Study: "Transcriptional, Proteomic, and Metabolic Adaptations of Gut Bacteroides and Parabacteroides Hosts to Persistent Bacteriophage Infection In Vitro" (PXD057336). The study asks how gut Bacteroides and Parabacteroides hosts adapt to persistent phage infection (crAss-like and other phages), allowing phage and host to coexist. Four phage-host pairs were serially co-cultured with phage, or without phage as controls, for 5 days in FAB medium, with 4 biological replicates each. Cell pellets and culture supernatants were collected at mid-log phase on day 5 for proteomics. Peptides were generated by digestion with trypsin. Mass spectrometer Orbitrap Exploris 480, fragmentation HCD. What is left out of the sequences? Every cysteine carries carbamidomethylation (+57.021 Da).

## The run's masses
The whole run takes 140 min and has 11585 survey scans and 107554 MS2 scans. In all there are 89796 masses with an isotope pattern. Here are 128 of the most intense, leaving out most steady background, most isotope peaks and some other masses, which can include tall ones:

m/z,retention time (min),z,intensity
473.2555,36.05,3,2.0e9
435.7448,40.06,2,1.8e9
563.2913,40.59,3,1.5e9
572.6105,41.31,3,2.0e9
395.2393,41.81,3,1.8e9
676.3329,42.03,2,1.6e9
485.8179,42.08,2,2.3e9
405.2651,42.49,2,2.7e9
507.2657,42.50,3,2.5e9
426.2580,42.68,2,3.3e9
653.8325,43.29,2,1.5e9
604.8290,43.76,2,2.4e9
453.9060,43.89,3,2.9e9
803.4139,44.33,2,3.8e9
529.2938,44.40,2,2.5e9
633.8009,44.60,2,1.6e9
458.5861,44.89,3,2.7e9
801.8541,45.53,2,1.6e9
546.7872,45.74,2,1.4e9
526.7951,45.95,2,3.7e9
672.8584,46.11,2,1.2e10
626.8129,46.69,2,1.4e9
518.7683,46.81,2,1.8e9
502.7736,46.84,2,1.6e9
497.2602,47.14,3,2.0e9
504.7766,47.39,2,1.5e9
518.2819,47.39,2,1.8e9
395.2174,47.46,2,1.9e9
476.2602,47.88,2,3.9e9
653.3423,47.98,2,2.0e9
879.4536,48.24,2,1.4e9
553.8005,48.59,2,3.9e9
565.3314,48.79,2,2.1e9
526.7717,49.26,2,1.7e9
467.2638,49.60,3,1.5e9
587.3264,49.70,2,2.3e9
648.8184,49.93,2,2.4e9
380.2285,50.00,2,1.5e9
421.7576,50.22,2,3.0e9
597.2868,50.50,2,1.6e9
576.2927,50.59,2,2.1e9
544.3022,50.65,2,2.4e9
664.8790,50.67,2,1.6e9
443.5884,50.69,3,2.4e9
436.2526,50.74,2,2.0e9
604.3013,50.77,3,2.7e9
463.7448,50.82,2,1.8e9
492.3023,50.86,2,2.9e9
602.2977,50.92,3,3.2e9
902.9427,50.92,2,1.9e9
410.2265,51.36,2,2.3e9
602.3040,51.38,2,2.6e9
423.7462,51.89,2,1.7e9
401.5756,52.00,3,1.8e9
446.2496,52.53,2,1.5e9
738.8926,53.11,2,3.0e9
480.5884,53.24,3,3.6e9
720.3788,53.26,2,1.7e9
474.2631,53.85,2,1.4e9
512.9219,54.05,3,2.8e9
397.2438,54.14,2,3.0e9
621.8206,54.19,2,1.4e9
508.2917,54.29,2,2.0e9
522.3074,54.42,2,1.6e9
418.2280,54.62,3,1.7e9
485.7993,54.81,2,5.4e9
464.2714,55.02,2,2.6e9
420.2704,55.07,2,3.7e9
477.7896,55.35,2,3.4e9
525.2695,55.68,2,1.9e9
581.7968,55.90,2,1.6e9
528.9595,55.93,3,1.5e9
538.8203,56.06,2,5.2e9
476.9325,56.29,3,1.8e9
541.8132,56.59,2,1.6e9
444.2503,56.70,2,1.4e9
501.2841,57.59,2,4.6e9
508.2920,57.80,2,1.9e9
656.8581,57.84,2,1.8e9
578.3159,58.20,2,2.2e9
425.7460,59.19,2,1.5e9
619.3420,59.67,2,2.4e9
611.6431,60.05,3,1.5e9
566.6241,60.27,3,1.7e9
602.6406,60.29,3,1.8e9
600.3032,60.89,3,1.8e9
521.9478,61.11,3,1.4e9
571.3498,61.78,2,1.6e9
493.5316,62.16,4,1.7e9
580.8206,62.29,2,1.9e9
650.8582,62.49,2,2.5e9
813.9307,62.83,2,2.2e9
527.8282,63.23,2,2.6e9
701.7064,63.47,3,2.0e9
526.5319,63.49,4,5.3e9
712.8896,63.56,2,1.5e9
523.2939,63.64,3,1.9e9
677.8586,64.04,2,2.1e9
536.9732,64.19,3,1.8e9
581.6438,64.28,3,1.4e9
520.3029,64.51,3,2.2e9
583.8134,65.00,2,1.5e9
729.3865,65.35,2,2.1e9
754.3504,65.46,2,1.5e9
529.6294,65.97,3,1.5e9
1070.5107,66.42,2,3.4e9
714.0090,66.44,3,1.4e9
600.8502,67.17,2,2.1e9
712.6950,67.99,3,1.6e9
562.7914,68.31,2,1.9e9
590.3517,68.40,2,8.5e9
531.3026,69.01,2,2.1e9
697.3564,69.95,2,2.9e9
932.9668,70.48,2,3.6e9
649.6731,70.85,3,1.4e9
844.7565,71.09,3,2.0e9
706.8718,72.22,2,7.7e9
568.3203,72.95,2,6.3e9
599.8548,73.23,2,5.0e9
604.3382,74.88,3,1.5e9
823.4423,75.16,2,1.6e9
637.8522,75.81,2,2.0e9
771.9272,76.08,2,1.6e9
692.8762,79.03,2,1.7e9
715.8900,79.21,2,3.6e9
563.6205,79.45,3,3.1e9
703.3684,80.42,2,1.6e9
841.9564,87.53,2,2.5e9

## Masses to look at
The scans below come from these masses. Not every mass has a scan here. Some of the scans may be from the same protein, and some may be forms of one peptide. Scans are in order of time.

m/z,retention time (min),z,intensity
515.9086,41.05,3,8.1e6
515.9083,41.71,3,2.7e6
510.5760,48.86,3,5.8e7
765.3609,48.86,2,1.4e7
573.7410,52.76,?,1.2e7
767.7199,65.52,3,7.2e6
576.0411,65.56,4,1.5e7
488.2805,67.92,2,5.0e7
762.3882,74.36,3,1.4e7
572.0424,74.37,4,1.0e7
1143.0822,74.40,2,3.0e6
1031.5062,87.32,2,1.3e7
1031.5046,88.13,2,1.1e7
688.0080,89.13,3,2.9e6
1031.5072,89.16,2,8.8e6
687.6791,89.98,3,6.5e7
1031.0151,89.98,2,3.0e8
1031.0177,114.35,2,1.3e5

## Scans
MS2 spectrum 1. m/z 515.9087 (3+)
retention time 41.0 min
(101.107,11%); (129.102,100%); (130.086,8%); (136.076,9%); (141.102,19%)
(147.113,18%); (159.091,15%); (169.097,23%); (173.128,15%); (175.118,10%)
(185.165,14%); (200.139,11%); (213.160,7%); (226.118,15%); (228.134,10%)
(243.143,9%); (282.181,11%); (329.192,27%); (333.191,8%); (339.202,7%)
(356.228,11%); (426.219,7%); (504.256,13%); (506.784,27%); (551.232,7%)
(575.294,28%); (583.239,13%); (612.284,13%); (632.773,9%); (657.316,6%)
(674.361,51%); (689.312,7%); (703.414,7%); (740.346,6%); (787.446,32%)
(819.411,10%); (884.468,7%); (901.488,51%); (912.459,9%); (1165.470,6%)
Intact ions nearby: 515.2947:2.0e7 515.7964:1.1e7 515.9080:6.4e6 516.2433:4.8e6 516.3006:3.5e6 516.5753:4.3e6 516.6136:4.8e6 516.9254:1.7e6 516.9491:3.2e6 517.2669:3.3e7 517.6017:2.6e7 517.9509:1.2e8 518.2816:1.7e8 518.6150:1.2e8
Putative peptide: PALVYDM(ox)QGEHNR, 99%
Protein: OmpA family protein (DWX27_07550, A0A3E4KW00, Bacteroides intestinalis)
Annotated peaks: b2 at 169.097, a2 at 141.102, y9²⁺ at 583.239, y5 at 612.284, b3 at 282.181, y1 at 175.118, y10²⁺ at 632.773, Imm-Y at 136.076, y3 at 426.219, y11²⁺ at 689.312, y9 at 1165.470, y6 at 740.346, y11-CH4SO²⁺ at 657.316

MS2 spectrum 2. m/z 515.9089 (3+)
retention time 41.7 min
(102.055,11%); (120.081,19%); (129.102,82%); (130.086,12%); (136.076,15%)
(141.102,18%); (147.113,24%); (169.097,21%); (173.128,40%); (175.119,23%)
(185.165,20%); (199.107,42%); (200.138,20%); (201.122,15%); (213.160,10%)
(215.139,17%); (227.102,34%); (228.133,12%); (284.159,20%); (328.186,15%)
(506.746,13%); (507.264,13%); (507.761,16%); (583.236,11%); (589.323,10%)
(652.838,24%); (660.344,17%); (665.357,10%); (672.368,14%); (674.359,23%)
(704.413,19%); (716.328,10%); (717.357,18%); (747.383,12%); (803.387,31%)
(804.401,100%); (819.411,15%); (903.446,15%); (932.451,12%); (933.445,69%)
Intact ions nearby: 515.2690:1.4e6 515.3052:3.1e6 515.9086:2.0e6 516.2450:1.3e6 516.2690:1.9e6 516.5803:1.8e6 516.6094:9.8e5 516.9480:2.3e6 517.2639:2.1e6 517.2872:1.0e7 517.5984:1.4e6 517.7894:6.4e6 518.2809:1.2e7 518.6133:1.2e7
Putative peptide: none found

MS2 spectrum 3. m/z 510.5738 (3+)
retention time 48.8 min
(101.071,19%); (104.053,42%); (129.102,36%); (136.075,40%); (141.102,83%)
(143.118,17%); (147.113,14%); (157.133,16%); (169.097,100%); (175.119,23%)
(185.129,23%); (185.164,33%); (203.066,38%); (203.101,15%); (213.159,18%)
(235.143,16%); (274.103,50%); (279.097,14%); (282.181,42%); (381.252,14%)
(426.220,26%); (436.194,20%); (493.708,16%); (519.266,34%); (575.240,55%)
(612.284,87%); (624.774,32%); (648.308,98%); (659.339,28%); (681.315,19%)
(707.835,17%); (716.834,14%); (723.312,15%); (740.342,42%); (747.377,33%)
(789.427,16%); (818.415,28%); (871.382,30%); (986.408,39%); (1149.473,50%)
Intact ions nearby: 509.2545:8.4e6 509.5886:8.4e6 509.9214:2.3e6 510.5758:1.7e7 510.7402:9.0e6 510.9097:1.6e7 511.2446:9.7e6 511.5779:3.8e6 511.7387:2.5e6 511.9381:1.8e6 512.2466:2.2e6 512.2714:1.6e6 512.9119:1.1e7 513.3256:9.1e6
Compared with scan 1, this peptide measures about 16.00 Da lighter. The peaks in common include scan 1's b2, b3, y1, y3, y5 and y6. Shifted by that mass, divided by the ion's charge: that scan's y9 to 1149.473, y9²⁺ to 575.240, y10²⁺ to 624.774, y11²⁺ to 681.315.
Putative peptide: PALVYDMQGEHNR, 99%
Protein: OmpA family protein (DWX27_07550, A0A3E4KW00, Bacteroides intestinalis)
Annotated peaks: b2 at 169.097, y5 at 612.284, a2 at 141.102, y9²⁺ at 575.240, y9 at 1149.473, y6 at 740.342, Imm-M at 104.053, b3 at 282.181, Imm-Y at 136.075, y8 at 986.408, int LV-CO at 185.164, y10²⁺ at 624.774, y7 at 871.382, b6 at 659.339, y3 at 426.220, int AL at 185.129, y1 at 175.119, y7²⁺ at 436.194, Imm-Q at 101.071, y11²⁺ at 681.315, int LV at 213.159, y12-H2O²⁺ at 707.835, y8²⁺ at 493.708, int AL-CO at 157.133, y6-NH3 at 723.312, int YD at 279.097, y12²⁺ at 716.834, b4 at 381.252

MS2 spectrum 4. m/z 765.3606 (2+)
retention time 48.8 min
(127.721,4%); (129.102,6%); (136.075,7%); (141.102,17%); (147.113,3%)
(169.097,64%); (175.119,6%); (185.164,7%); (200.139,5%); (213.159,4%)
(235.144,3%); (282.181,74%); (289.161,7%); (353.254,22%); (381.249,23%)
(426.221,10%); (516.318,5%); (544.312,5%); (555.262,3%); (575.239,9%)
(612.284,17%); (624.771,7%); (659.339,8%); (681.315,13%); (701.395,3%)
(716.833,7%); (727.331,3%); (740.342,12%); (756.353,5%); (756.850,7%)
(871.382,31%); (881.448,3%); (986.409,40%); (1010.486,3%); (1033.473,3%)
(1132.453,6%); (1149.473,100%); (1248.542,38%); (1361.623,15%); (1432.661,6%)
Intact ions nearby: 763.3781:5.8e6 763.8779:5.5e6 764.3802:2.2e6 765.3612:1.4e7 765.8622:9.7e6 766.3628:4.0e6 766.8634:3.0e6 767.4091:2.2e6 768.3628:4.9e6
Same neutral mass as scan 3, at another charge and at about the same time. Recurring here: that scan's y6, y7, y8, y9, y9²⁺, y10²⁺, y11²⁺ and y12²⁺.
Putative peptide: PALVYDMQGEHNR, 99%
Protein: OmpA family protein (DWX27_07550, A0A3E4KW00, Bacteroides intestinalis)
Annotated peaks: y9 at 1149.473, b3 at 282.181, b2 at 169.097, y8 at 986.409, y10 at 1248.542, y7 at 871.382, b4 at 381.249, a4 at 353.254, y5 at 612.284, a2 at 141.102, y11 at 1361.623, y11²⁺ at 681.315, y6 at 740.342, y3 at 426.221, y9²⁺ at 575.239, b6 at 659.339, precursor-NH3²⁺ at 756.850, y10²⁺ at 624.771, y2 at 289.161, Imm-Y at 136.075, y12²⁺ at 716.833, int LV-CO at 185.164, y12 at 1432.661, y1 at 175.119, y9-NH3 at 1132.453, precursor-H2O²⁺ at 756.353, a5 at 516.318, b5 at 544.312, int LV at 213.159, y4 at 555.262

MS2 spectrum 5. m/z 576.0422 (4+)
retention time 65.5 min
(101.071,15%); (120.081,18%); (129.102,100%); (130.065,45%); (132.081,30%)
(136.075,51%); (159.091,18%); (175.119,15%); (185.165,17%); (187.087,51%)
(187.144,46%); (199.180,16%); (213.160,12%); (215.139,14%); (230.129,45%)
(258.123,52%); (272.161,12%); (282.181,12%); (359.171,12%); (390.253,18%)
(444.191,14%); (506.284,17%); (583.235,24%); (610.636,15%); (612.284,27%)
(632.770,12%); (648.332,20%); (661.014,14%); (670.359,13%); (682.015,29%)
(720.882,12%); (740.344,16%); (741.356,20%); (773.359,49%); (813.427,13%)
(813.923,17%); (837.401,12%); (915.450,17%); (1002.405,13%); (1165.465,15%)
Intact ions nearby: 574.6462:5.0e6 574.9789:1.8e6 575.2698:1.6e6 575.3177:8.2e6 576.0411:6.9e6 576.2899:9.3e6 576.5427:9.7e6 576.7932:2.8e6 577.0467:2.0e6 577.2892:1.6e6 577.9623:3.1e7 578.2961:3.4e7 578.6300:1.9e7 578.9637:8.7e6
Compared with scan 1, this peptide measures about 755.44 Da heavier. Recurring here: scan 1's y1, y5, y6, y9, y9²⁺ and y10²⁺.
Putative peptide: AWTIGVKPALVYDM(ox)QGEHNR, 99%
Protein: OmpA family protein (DWX27_07550, A0A3E4KW00, Bacteroides intestinalis)
Annotated peaks: b2 at 258.123, Imm-Y at 136.075, y13²⁺ at 773.359, int TI-CO at 187.144, a2 at 230.129, y18³⁺ at 682.015, y5 at 612.284, y9²⁺ at 583.235, y13-CH4SO²⁺ at 741.356, y17³⁺ at 648.332, Imm-W at 159.091, int LV-CO at 185.165, y16²⁺ at 915.450, y6 at 740.344, Imm-Q at 101.071, y9 at 1165.465, y1 at 175.119, y16³⁺ at 610.636, int TI at 215.139, y7²⁺ at 444.191, y8 at 1002.405, int PAL at 282.181, y10²⁺ at 632.770, int LV at 213.160, int TIG at 272.161, b3 at 359.171, y14²⁺ at 837.401

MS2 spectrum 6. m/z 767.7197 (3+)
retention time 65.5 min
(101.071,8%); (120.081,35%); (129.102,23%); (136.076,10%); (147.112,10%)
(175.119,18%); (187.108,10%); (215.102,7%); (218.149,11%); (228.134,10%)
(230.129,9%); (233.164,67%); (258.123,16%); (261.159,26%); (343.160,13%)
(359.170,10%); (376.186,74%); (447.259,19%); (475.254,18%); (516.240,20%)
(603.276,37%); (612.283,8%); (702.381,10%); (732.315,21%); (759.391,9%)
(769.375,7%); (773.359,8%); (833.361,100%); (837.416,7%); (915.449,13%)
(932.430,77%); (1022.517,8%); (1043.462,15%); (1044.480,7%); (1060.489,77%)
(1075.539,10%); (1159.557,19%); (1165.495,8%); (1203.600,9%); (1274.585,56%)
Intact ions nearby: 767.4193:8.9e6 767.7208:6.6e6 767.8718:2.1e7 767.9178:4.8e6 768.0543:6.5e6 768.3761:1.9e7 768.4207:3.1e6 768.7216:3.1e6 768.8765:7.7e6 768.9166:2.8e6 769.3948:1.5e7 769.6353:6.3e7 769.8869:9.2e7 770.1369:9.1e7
The same neutral mass as scan 5, at another charge and at about the same time. The peaks in common include scan 5's b2, b3, y1, y5, y13²⁺ and y16²⁺.
Putative peptide: AWTIGVKPALVYDM(ox)QGEHNR, 90%
Protein: OmpA family protein (DWX27_07550, A0A3E4KW00, Bacteroides intestinalis)
Annotated peaks: y1 at 175.119, b2 at 258.123, y16²⁺ at 915.449, Imm-Y at 136.076, b3 at 359.170, a2 at 230.129, y18²⁺ at 1022.517, y13²⁺ at 773.359, Imm-Q at 101.071, y5 at 612.283

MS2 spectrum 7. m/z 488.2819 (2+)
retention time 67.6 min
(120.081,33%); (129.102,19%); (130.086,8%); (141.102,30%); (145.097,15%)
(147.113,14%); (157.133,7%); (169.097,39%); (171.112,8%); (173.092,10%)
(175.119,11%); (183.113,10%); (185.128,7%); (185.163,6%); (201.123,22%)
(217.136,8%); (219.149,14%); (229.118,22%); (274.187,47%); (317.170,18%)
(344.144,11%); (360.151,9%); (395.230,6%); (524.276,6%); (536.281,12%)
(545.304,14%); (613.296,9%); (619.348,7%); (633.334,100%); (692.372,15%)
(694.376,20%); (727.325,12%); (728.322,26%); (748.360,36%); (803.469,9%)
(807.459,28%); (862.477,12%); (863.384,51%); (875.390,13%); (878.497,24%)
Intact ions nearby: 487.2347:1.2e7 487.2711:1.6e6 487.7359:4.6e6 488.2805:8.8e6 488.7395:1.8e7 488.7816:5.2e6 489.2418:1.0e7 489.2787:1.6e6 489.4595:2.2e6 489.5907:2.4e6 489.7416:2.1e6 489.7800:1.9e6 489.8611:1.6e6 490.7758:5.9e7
Putative peptide: PALGIEFTK, 99%
Protein: OmpA family protein (DWX27_07550, A0A3E4KW00, Bacteroides intestinalis)
Annotated peaks: b2 at 169.097, Imm-F at 120.081, a2 at 141.102, y7 at 807.459, y8 at 878.497, y6 at 694.376, y1-H2O at 129.102, y1 at 147.113, y1-NH3 at 130.086, y5-H2O at 619.348, y3 at 395.230, y4 at 524.276

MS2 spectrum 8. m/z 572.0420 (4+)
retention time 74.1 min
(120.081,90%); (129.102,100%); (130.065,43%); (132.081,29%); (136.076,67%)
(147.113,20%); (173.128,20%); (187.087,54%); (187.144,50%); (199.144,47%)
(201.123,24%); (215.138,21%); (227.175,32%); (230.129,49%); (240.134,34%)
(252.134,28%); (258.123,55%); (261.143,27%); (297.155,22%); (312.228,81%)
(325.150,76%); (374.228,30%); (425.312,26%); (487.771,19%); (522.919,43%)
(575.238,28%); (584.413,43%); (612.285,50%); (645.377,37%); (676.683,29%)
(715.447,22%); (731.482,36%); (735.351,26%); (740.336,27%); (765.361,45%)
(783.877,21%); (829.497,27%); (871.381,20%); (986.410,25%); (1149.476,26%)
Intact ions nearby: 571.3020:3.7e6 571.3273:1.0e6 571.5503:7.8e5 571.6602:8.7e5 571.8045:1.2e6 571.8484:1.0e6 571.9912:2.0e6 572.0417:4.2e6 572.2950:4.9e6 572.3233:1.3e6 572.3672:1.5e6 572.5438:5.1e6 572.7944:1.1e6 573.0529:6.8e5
Against scan 6, this peptide measures about 16.00 Da lighter. Recurring here: scan 6's b2 and y5. Moved by the same mass, divided by the ion's charge: scan 6's y13²⁺ to 765.361.
Putative peptide: AWTIGVKPALVYDMQGEHNR, 90%
Protein: OmpA family protein (DWX27_07550, A0A3E4KW00, Bacteroides intestinalis)
Annotated peaks: Imm-Y at 136.076, b2 at 258.123, y5 at 612.285, a2 at 230.129, y13²⁺ at 765.361, y18³⁺ at 676.683, y9²⁺ at 575.238, y6 at 740.336, y9 at 1149.476, y8 at 986.410, y7 at 871.381

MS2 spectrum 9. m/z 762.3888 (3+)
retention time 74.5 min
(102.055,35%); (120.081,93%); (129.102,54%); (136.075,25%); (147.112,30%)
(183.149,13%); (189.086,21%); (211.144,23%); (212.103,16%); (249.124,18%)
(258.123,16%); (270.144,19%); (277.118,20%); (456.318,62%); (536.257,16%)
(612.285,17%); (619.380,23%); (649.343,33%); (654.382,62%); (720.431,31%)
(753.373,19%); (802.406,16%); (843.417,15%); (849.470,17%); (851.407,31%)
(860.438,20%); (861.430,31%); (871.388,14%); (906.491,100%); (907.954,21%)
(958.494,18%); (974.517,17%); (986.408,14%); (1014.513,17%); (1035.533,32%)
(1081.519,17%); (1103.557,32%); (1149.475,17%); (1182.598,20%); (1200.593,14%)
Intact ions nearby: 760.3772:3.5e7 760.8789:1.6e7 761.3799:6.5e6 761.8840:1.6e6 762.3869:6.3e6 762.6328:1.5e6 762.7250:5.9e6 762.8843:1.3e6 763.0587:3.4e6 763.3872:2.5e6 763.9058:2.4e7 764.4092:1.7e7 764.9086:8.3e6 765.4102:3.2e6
Putative peptide: STVNTKETIEFEGETYPLVK, 90%
Protein: Large ribosomal subunit protein bL31B (rpmE2, A0A139KYB1, Bacteroides intestinalis)
Annotated peaks: y8 at 906.491, Imm-F at 120.081, y4 at 456.318, y1-H2O at 129.102, Imm-E at 102.055, y9 at 1035.533, b10 at 1103.557, b8 at 861.430, y6 at 720.431, y1 at 147.112, Imm-Y at 136.075, int PL at 211.144, y5 at 619.380, b2 at 189.086, y10 at 1182.598, int EF at 277.118, b3-H2O at 270.144, int EF-CO at 249.124, b9 at 974.517, y7 at 849.470, b8-H2O at 843.417, int PL-CO at 183.149

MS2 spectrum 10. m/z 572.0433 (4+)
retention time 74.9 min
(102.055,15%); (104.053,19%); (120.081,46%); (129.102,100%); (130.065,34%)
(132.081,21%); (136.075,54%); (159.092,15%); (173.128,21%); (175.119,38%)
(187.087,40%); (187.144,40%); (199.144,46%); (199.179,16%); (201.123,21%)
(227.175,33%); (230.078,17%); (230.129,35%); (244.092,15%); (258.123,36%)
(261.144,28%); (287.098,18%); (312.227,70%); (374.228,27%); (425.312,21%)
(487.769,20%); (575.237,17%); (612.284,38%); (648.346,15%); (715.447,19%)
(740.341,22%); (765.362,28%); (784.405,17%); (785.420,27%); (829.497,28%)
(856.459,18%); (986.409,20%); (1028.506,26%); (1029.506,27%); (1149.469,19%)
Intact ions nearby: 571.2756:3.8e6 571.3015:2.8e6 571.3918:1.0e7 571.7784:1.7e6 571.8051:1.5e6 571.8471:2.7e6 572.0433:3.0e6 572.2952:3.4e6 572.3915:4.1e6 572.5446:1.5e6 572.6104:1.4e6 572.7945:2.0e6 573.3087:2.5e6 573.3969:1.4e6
The same precursor as scan 8. Recurring here: that scan's b2, y5, y6, y8, y9, y9²⁺ and y13²⁺.
Putative peptide: AWTIGVKPALVYDMQGEHNR, 90%
Protein: OmpA family protein (DWX27_07550, A0A3E4KW00, Bacteroides intestinalis)
Annotated peaks: Imm-Y at 136.075, y5 at 612.284, y1 at 175.119, b2 at 258.123, a2 at 230.129, y13²⁺ at 765.362, y6 at 740.341, y8 at 986.409, y9 at 1149.469, Imm-M at 104.053, y9²⁺ at 575.237, Imm-E at 102.055, Imm-W at 159.092

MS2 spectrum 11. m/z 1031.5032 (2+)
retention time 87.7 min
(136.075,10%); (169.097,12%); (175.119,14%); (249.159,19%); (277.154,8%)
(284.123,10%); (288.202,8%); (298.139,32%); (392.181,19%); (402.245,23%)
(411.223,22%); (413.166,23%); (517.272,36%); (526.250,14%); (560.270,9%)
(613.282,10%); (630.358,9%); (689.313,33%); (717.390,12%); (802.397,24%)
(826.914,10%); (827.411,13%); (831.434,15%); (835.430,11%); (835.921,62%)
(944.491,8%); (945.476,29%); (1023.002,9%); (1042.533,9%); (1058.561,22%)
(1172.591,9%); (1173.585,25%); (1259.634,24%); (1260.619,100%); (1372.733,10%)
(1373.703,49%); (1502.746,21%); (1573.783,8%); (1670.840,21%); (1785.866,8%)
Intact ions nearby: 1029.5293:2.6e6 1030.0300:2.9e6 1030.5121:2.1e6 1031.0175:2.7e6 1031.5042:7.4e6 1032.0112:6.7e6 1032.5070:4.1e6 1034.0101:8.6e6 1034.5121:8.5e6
Putative peptide: LYDPAEISDLNNSIN(deam)NLR, 95%
Protein: OmpA family protein (DWX27_07550, A0A3E4KW00, Bacteroides intestinalis)
Annotated peaks: y11 at 1260.619, y15²⁺ at 835.921, y12 at 1373.703, y4 at 517.272, b6 at 689.313, int PAE at 298.139, y8 at 945.476, y10 at 1173.585, b7 at 802.397, int DPAE at 413.166, y3 at 402.245, y9 at 1058.561, int PAEI at 411.223, y13 at 1502.746, y15 at 1670.840, a2 at 249.159, b3 at 392.181, y7 at 831.434, y1 at 175.119, y15-NH3²⁺ at 827.411, y6 at 717.390, int PA at 169.097, int PAEISD at 613.282, int DPA at 284.123, y15-H2O²⁺ at 826.914, Imm-Y at 136.075, y5 at 630.358, precursor-NH3²⁺ at 1023.002, b5 at 560.270, y2 at 288.202, y16 at 1785.866, b2 at 277.154, y14 at 1573.783

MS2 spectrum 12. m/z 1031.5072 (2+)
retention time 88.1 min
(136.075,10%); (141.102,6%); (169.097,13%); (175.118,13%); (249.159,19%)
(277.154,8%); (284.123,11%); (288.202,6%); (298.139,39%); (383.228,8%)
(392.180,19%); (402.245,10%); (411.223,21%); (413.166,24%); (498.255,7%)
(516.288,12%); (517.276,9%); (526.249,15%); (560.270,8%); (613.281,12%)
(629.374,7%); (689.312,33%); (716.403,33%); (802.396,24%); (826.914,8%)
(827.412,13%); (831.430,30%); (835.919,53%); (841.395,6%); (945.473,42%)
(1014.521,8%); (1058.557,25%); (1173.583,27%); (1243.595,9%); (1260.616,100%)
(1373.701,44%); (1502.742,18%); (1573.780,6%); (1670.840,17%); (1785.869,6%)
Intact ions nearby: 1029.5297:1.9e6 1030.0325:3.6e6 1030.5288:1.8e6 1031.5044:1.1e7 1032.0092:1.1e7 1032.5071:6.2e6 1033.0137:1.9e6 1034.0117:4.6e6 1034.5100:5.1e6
Same precursor as scan 11 and at about the same time. A modification may sit on another residue here, which would move the fragments between the two sites. Shared peaks include that scan's y10, y11, y12, y13, y14, y15, y15²⁺ and y16.
Putative peptide: LYDPAEISDLNN(deam)SINNLR, 98%
Protein: OmpA family protein (DWX27_07550, A0A3E4KW00, Bacteroides intestinalis)
Annotated peaks: y11 at 1260.616, y15²⁺ at 835.919, y12 at 1373.701, y8 at 945.473, int PAE at 298.139, y6 at 716.403, b6 at 689.312, y7 at 831.430, y10 at 1173.583, y9 at 1058.557, b7 at 802.396, int DPAE at 413.166, int PAEI at 411.223, a2 at 249.159, b3 at 392.180, y13 at 1502.742, y15 at 1670.840, y1 at 175.118, int PA at 169.097, y15-NH3²⁺ at 827.412, y4 at 516.288, int PAEISD at 613.281, int DPA at 284.123, y3 at 402.245, Imm-Y at 136.075, y11-NH3 at 1243.595, b5 at 560.270, b2 at 277.154, y15-H2O²⁺ at 826.914, y5 at 629.374, int PAEIS at 498.255, y2 at 288.202, y14 at 1573.780, y16 at 1785.869, int PA-CO at 141.102

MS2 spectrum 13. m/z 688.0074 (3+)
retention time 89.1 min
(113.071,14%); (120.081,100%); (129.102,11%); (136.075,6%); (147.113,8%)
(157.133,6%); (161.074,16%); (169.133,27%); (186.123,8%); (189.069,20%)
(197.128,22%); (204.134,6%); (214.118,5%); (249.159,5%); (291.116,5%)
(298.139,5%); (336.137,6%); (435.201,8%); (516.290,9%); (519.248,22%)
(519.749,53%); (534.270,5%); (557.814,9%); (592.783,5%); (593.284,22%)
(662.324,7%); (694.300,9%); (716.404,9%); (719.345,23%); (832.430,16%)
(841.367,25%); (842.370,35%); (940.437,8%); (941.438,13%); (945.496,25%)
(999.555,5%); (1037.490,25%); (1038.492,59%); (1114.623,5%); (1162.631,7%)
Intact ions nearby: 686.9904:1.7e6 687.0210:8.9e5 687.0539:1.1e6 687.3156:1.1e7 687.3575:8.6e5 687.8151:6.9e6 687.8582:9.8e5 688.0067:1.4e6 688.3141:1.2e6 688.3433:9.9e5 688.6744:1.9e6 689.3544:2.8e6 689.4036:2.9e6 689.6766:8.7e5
Putative peptide: LYDPAEISDLNN(deam)SINNLR, 30%; else LYDPAEISDLN(deam)NSINNLR, 20%
Protein: OmpA family protein (DWX27_07550, A0A3E4KW00, Bacteroides intestinalis), if the peptide is right
Annotated peaks, taking the likeliest candidate: y6 at 716.404, y4 at 516.290, Imm-Y at 136.075, a2 at 249.159

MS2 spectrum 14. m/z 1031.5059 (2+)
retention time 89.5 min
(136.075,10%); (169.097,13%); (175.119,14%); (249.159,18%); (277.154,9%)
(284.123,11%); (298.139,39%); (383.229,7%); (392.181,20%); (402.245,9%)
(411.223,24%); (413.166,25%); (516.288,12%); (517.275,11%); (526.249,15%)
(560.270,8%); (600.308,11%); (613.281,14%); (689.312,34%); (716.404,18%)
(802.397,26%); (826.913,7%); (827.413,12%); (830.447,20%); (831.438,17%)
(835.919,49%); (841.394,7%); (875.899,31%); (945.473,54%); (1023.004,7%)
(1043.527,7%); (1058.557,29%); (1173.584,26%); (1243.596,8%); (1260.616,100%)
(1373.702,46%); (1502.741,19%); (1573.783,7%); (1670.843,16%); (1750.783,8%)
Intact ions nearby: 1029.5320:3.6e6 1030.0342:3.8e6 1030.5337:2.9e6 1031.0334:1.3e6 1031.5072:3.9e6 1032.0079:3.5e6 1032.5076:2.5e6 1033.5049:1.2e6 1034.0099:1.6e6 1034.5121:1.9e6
The same precursor as scan 12. A modification may sit on another residue here, which would move the fragments between the two sites. Shared peaks include scan 12's y9, y10, y11, y12, y13, y14, y15 and y15²⁺.
Putative peptide: LYDPAEISDLN(deam)NSINNLR, 65%; else LYDPAEISDLNN(deam)SINNLR, 35%
Protein: OmpA family protein (DWX27_07550, A0A3E4KW00, Bacteroides intestinalis)
Annotated peaks, taking the likeliest candidate: y11 at 1260.616, y8 at 945.473, y15²⁺ at 835.919, y12 at 1373.702, int PAE at 298.139, b6 at 689.312, y9 at 1058.557, y10 at 1173.584, b7 at 802.397, int DPAE at 413.166, int PAEI at 411.223, y7 at 830.447, b3 at 392.181, y13 at 1502.741, a2 at 249.159, y6 at 716.404, y15 at 1670.843, y1 at 175.119, int PAEISD at 613.281, int PA at 169.097, y4 at 516.288, y15-NH3²⁺ at 827.413, int DPA at 284.123, Imm-Y at 136.075, y3 at 402.245, b2 at 277.154, y11-NH3 at 1243.596, b5 at 560.270, y15-H2O²⁺ at 826.913, y14 at 1573.783

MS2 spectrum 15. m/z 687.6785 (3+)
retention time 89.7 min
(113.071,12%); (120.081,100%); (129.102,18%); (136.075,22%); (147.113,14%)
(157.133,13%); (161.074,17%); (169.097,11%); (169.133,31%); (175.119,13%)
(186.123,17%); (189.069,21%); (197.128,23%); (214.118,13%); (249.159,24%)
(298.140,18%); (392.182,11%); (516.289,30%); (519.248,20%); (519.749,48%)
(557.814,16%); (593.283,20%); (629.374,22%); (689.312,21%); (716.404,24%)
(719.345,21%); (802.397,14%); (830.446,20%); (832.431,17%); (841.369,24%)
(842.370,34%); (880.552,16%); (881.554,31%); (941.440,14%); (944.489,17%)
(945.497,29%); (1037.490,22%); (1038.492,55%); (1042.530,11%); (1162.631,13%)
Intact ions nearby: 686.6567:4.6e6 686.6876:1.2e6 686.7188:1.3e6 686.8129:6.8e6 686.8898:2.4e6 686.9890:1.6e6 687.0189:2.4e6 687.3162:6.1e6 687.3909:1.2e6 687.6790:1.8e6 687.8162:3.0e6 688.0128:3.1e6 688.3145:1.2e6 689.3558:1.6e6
Against scan 11, the neutral mass is about 0.98 Da lighter. The peaks in common include that scan's b3, b6, b7 and y1. Moved by the same mass: scan 11's y4 to 516.289, y5 to 629.374, y6 to 716.404, y7 to 830.446, y8 to 944.489.
Putative peptide: LYDPAEISDLNNSINNLR, 99%
Protein: OmpA family protein (DWX27_07550, A0A3E4KW00, Bacteroides intestinalis)
Annotated peaks: y4 at 516.289, a2 at 249.159, y6 at 716.404, y5 at 629.374, Imm-Y at 136.075, b6 at 689.312, y7 at 830.446, int PAE at 298.140, y8 at 944.489, b7 at 802.397, y1 at 175.119, b3 at 392.182

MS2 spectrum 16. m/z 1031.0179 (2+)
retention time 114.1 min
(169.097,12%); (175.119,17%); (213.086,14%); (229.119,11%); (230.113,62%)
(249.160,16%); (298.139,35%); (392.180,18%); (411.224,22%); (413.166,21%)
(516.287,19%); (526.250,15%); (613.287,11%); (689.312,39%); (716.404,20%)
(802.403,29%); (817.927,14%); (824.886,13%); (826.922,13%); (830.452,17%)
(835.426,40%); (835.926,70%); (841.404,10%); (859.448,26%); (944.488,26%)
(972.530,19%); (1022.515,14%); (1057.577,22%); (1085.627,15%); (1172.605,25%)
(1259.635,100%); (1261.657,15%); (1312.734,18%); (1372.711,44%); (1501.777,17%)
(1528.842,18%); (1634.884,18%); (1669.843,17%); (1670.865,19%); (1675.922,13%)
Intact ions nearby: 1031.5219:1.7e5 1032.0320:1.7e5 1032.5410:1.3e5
The same neutral mass as scan 15, in a different charge state, but 24 min later. Shared peaks include scan 15's b3, b6, b7, y1, y4, y6, y7 and y8.
Putative peptide: LYDPAEISDLNNSINNLR, 98%
Protein: OmpA family protein (DWX27_07550, A0A3E4KW00, Bacteroides intestinalis)
Annotated peaks: y11 at 1259.635, y15²⁺+i at 835.926, y12 at 1372.711, y15²⁺ at 835.426, b6 at 689.312, int PAE at 298.139, b7 at 802.403, y8 at 944.488, y10 at 1172.605, y9 at 1057.577, int PAEI at 411.224, int DPAE at 413.166, y6 at 716.404, y4 at 516.287, b3 at 392.180, y13 at 1501.777, y1 at 175.119, y7 at 830.452, y15 at 1669.843, a2 at 249.160, int DP at 213.086, precursor-NH3²⁺ at 1022.515, y15-NH3²⁺ at 826.922, int PA at 169.097, int DL at 229.119

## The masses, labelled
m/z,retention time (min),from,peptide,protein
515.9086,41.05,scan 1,PALVYDM(ox)QGEHNR,OmpA family protein (A0A3E4KW00)
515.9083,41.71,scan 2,unknown,-
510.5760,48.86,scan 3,PALVYDMQGEHNR,OmpA family protein (A0A3E4KW00)
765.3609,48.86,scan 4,PALVYDMQGEHNR,OmpA family protein (A0A3E4KW00)
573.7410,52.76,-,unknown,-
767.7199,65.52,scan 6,AWTIGVKPALVYDM(ox)QGEHNR,OmpA family protein (A0A3E4KW00)
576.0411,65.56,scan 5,AWTIGVKPALVYDM(ox)QGEHNR,OmpA family protein (A0A3E4KW00)
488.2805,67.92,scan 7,PALGIEFTK,OmpA family protein (A0A3E4KW00)
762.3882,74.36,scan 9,STVNTKETIEFEGETYPLVK,rpmE2
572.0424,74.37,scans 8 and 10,AWTIGVKPALVYDMQGEHNR,OmpA family protein (A0A3E4KW00)
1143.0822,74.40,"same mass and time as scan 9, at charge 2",STVNTKETIEFEGETYPLVK,rpmE2
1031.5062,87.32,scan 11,LYDPAEISDLNNSIN(deam)NLR,OmpA family protein (A0A3E4KW00)
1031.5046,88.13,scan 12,LYDPAEISDLNN(deam)SINNLR,OmpA family protein (A0A3E4KW00)
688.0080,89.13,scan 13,LYDPAEISDLNN(deam)SINNLR (only a guess),"OmpA family protein (A0A3E4KW00), if the peptide is right"
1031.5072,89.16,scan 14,LYDPAEISDLN(deam)NSINNLR (site uncertain),OmpA family protein (A0A3E4KW00)
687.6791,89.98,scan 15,LYDPAEISDLNNSINNLR,OmpA family protein (A0A3E4KW00)
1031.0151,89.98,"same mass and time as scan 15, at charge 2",LYDPAEISDLNNSINNLR,OmpA family protein (A0A3E4KW00)
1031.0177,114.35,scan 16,LYDPAEISDLNNSINNLR,OmpA family protein (A0A3E4KW00)

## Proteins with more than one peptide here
- Scans 1, 3, 4, 5, 6, 7, 8, 10, 11, 12, 14, 15 and 16: 4 peptides of OmpA family protein (DWX27_07550, A0A3E4KW00, Bacteroides intestinalis). These scans cover residues 55-63, 156-175 and 209-226 of its 376 residues. Scan 13 may belong here too.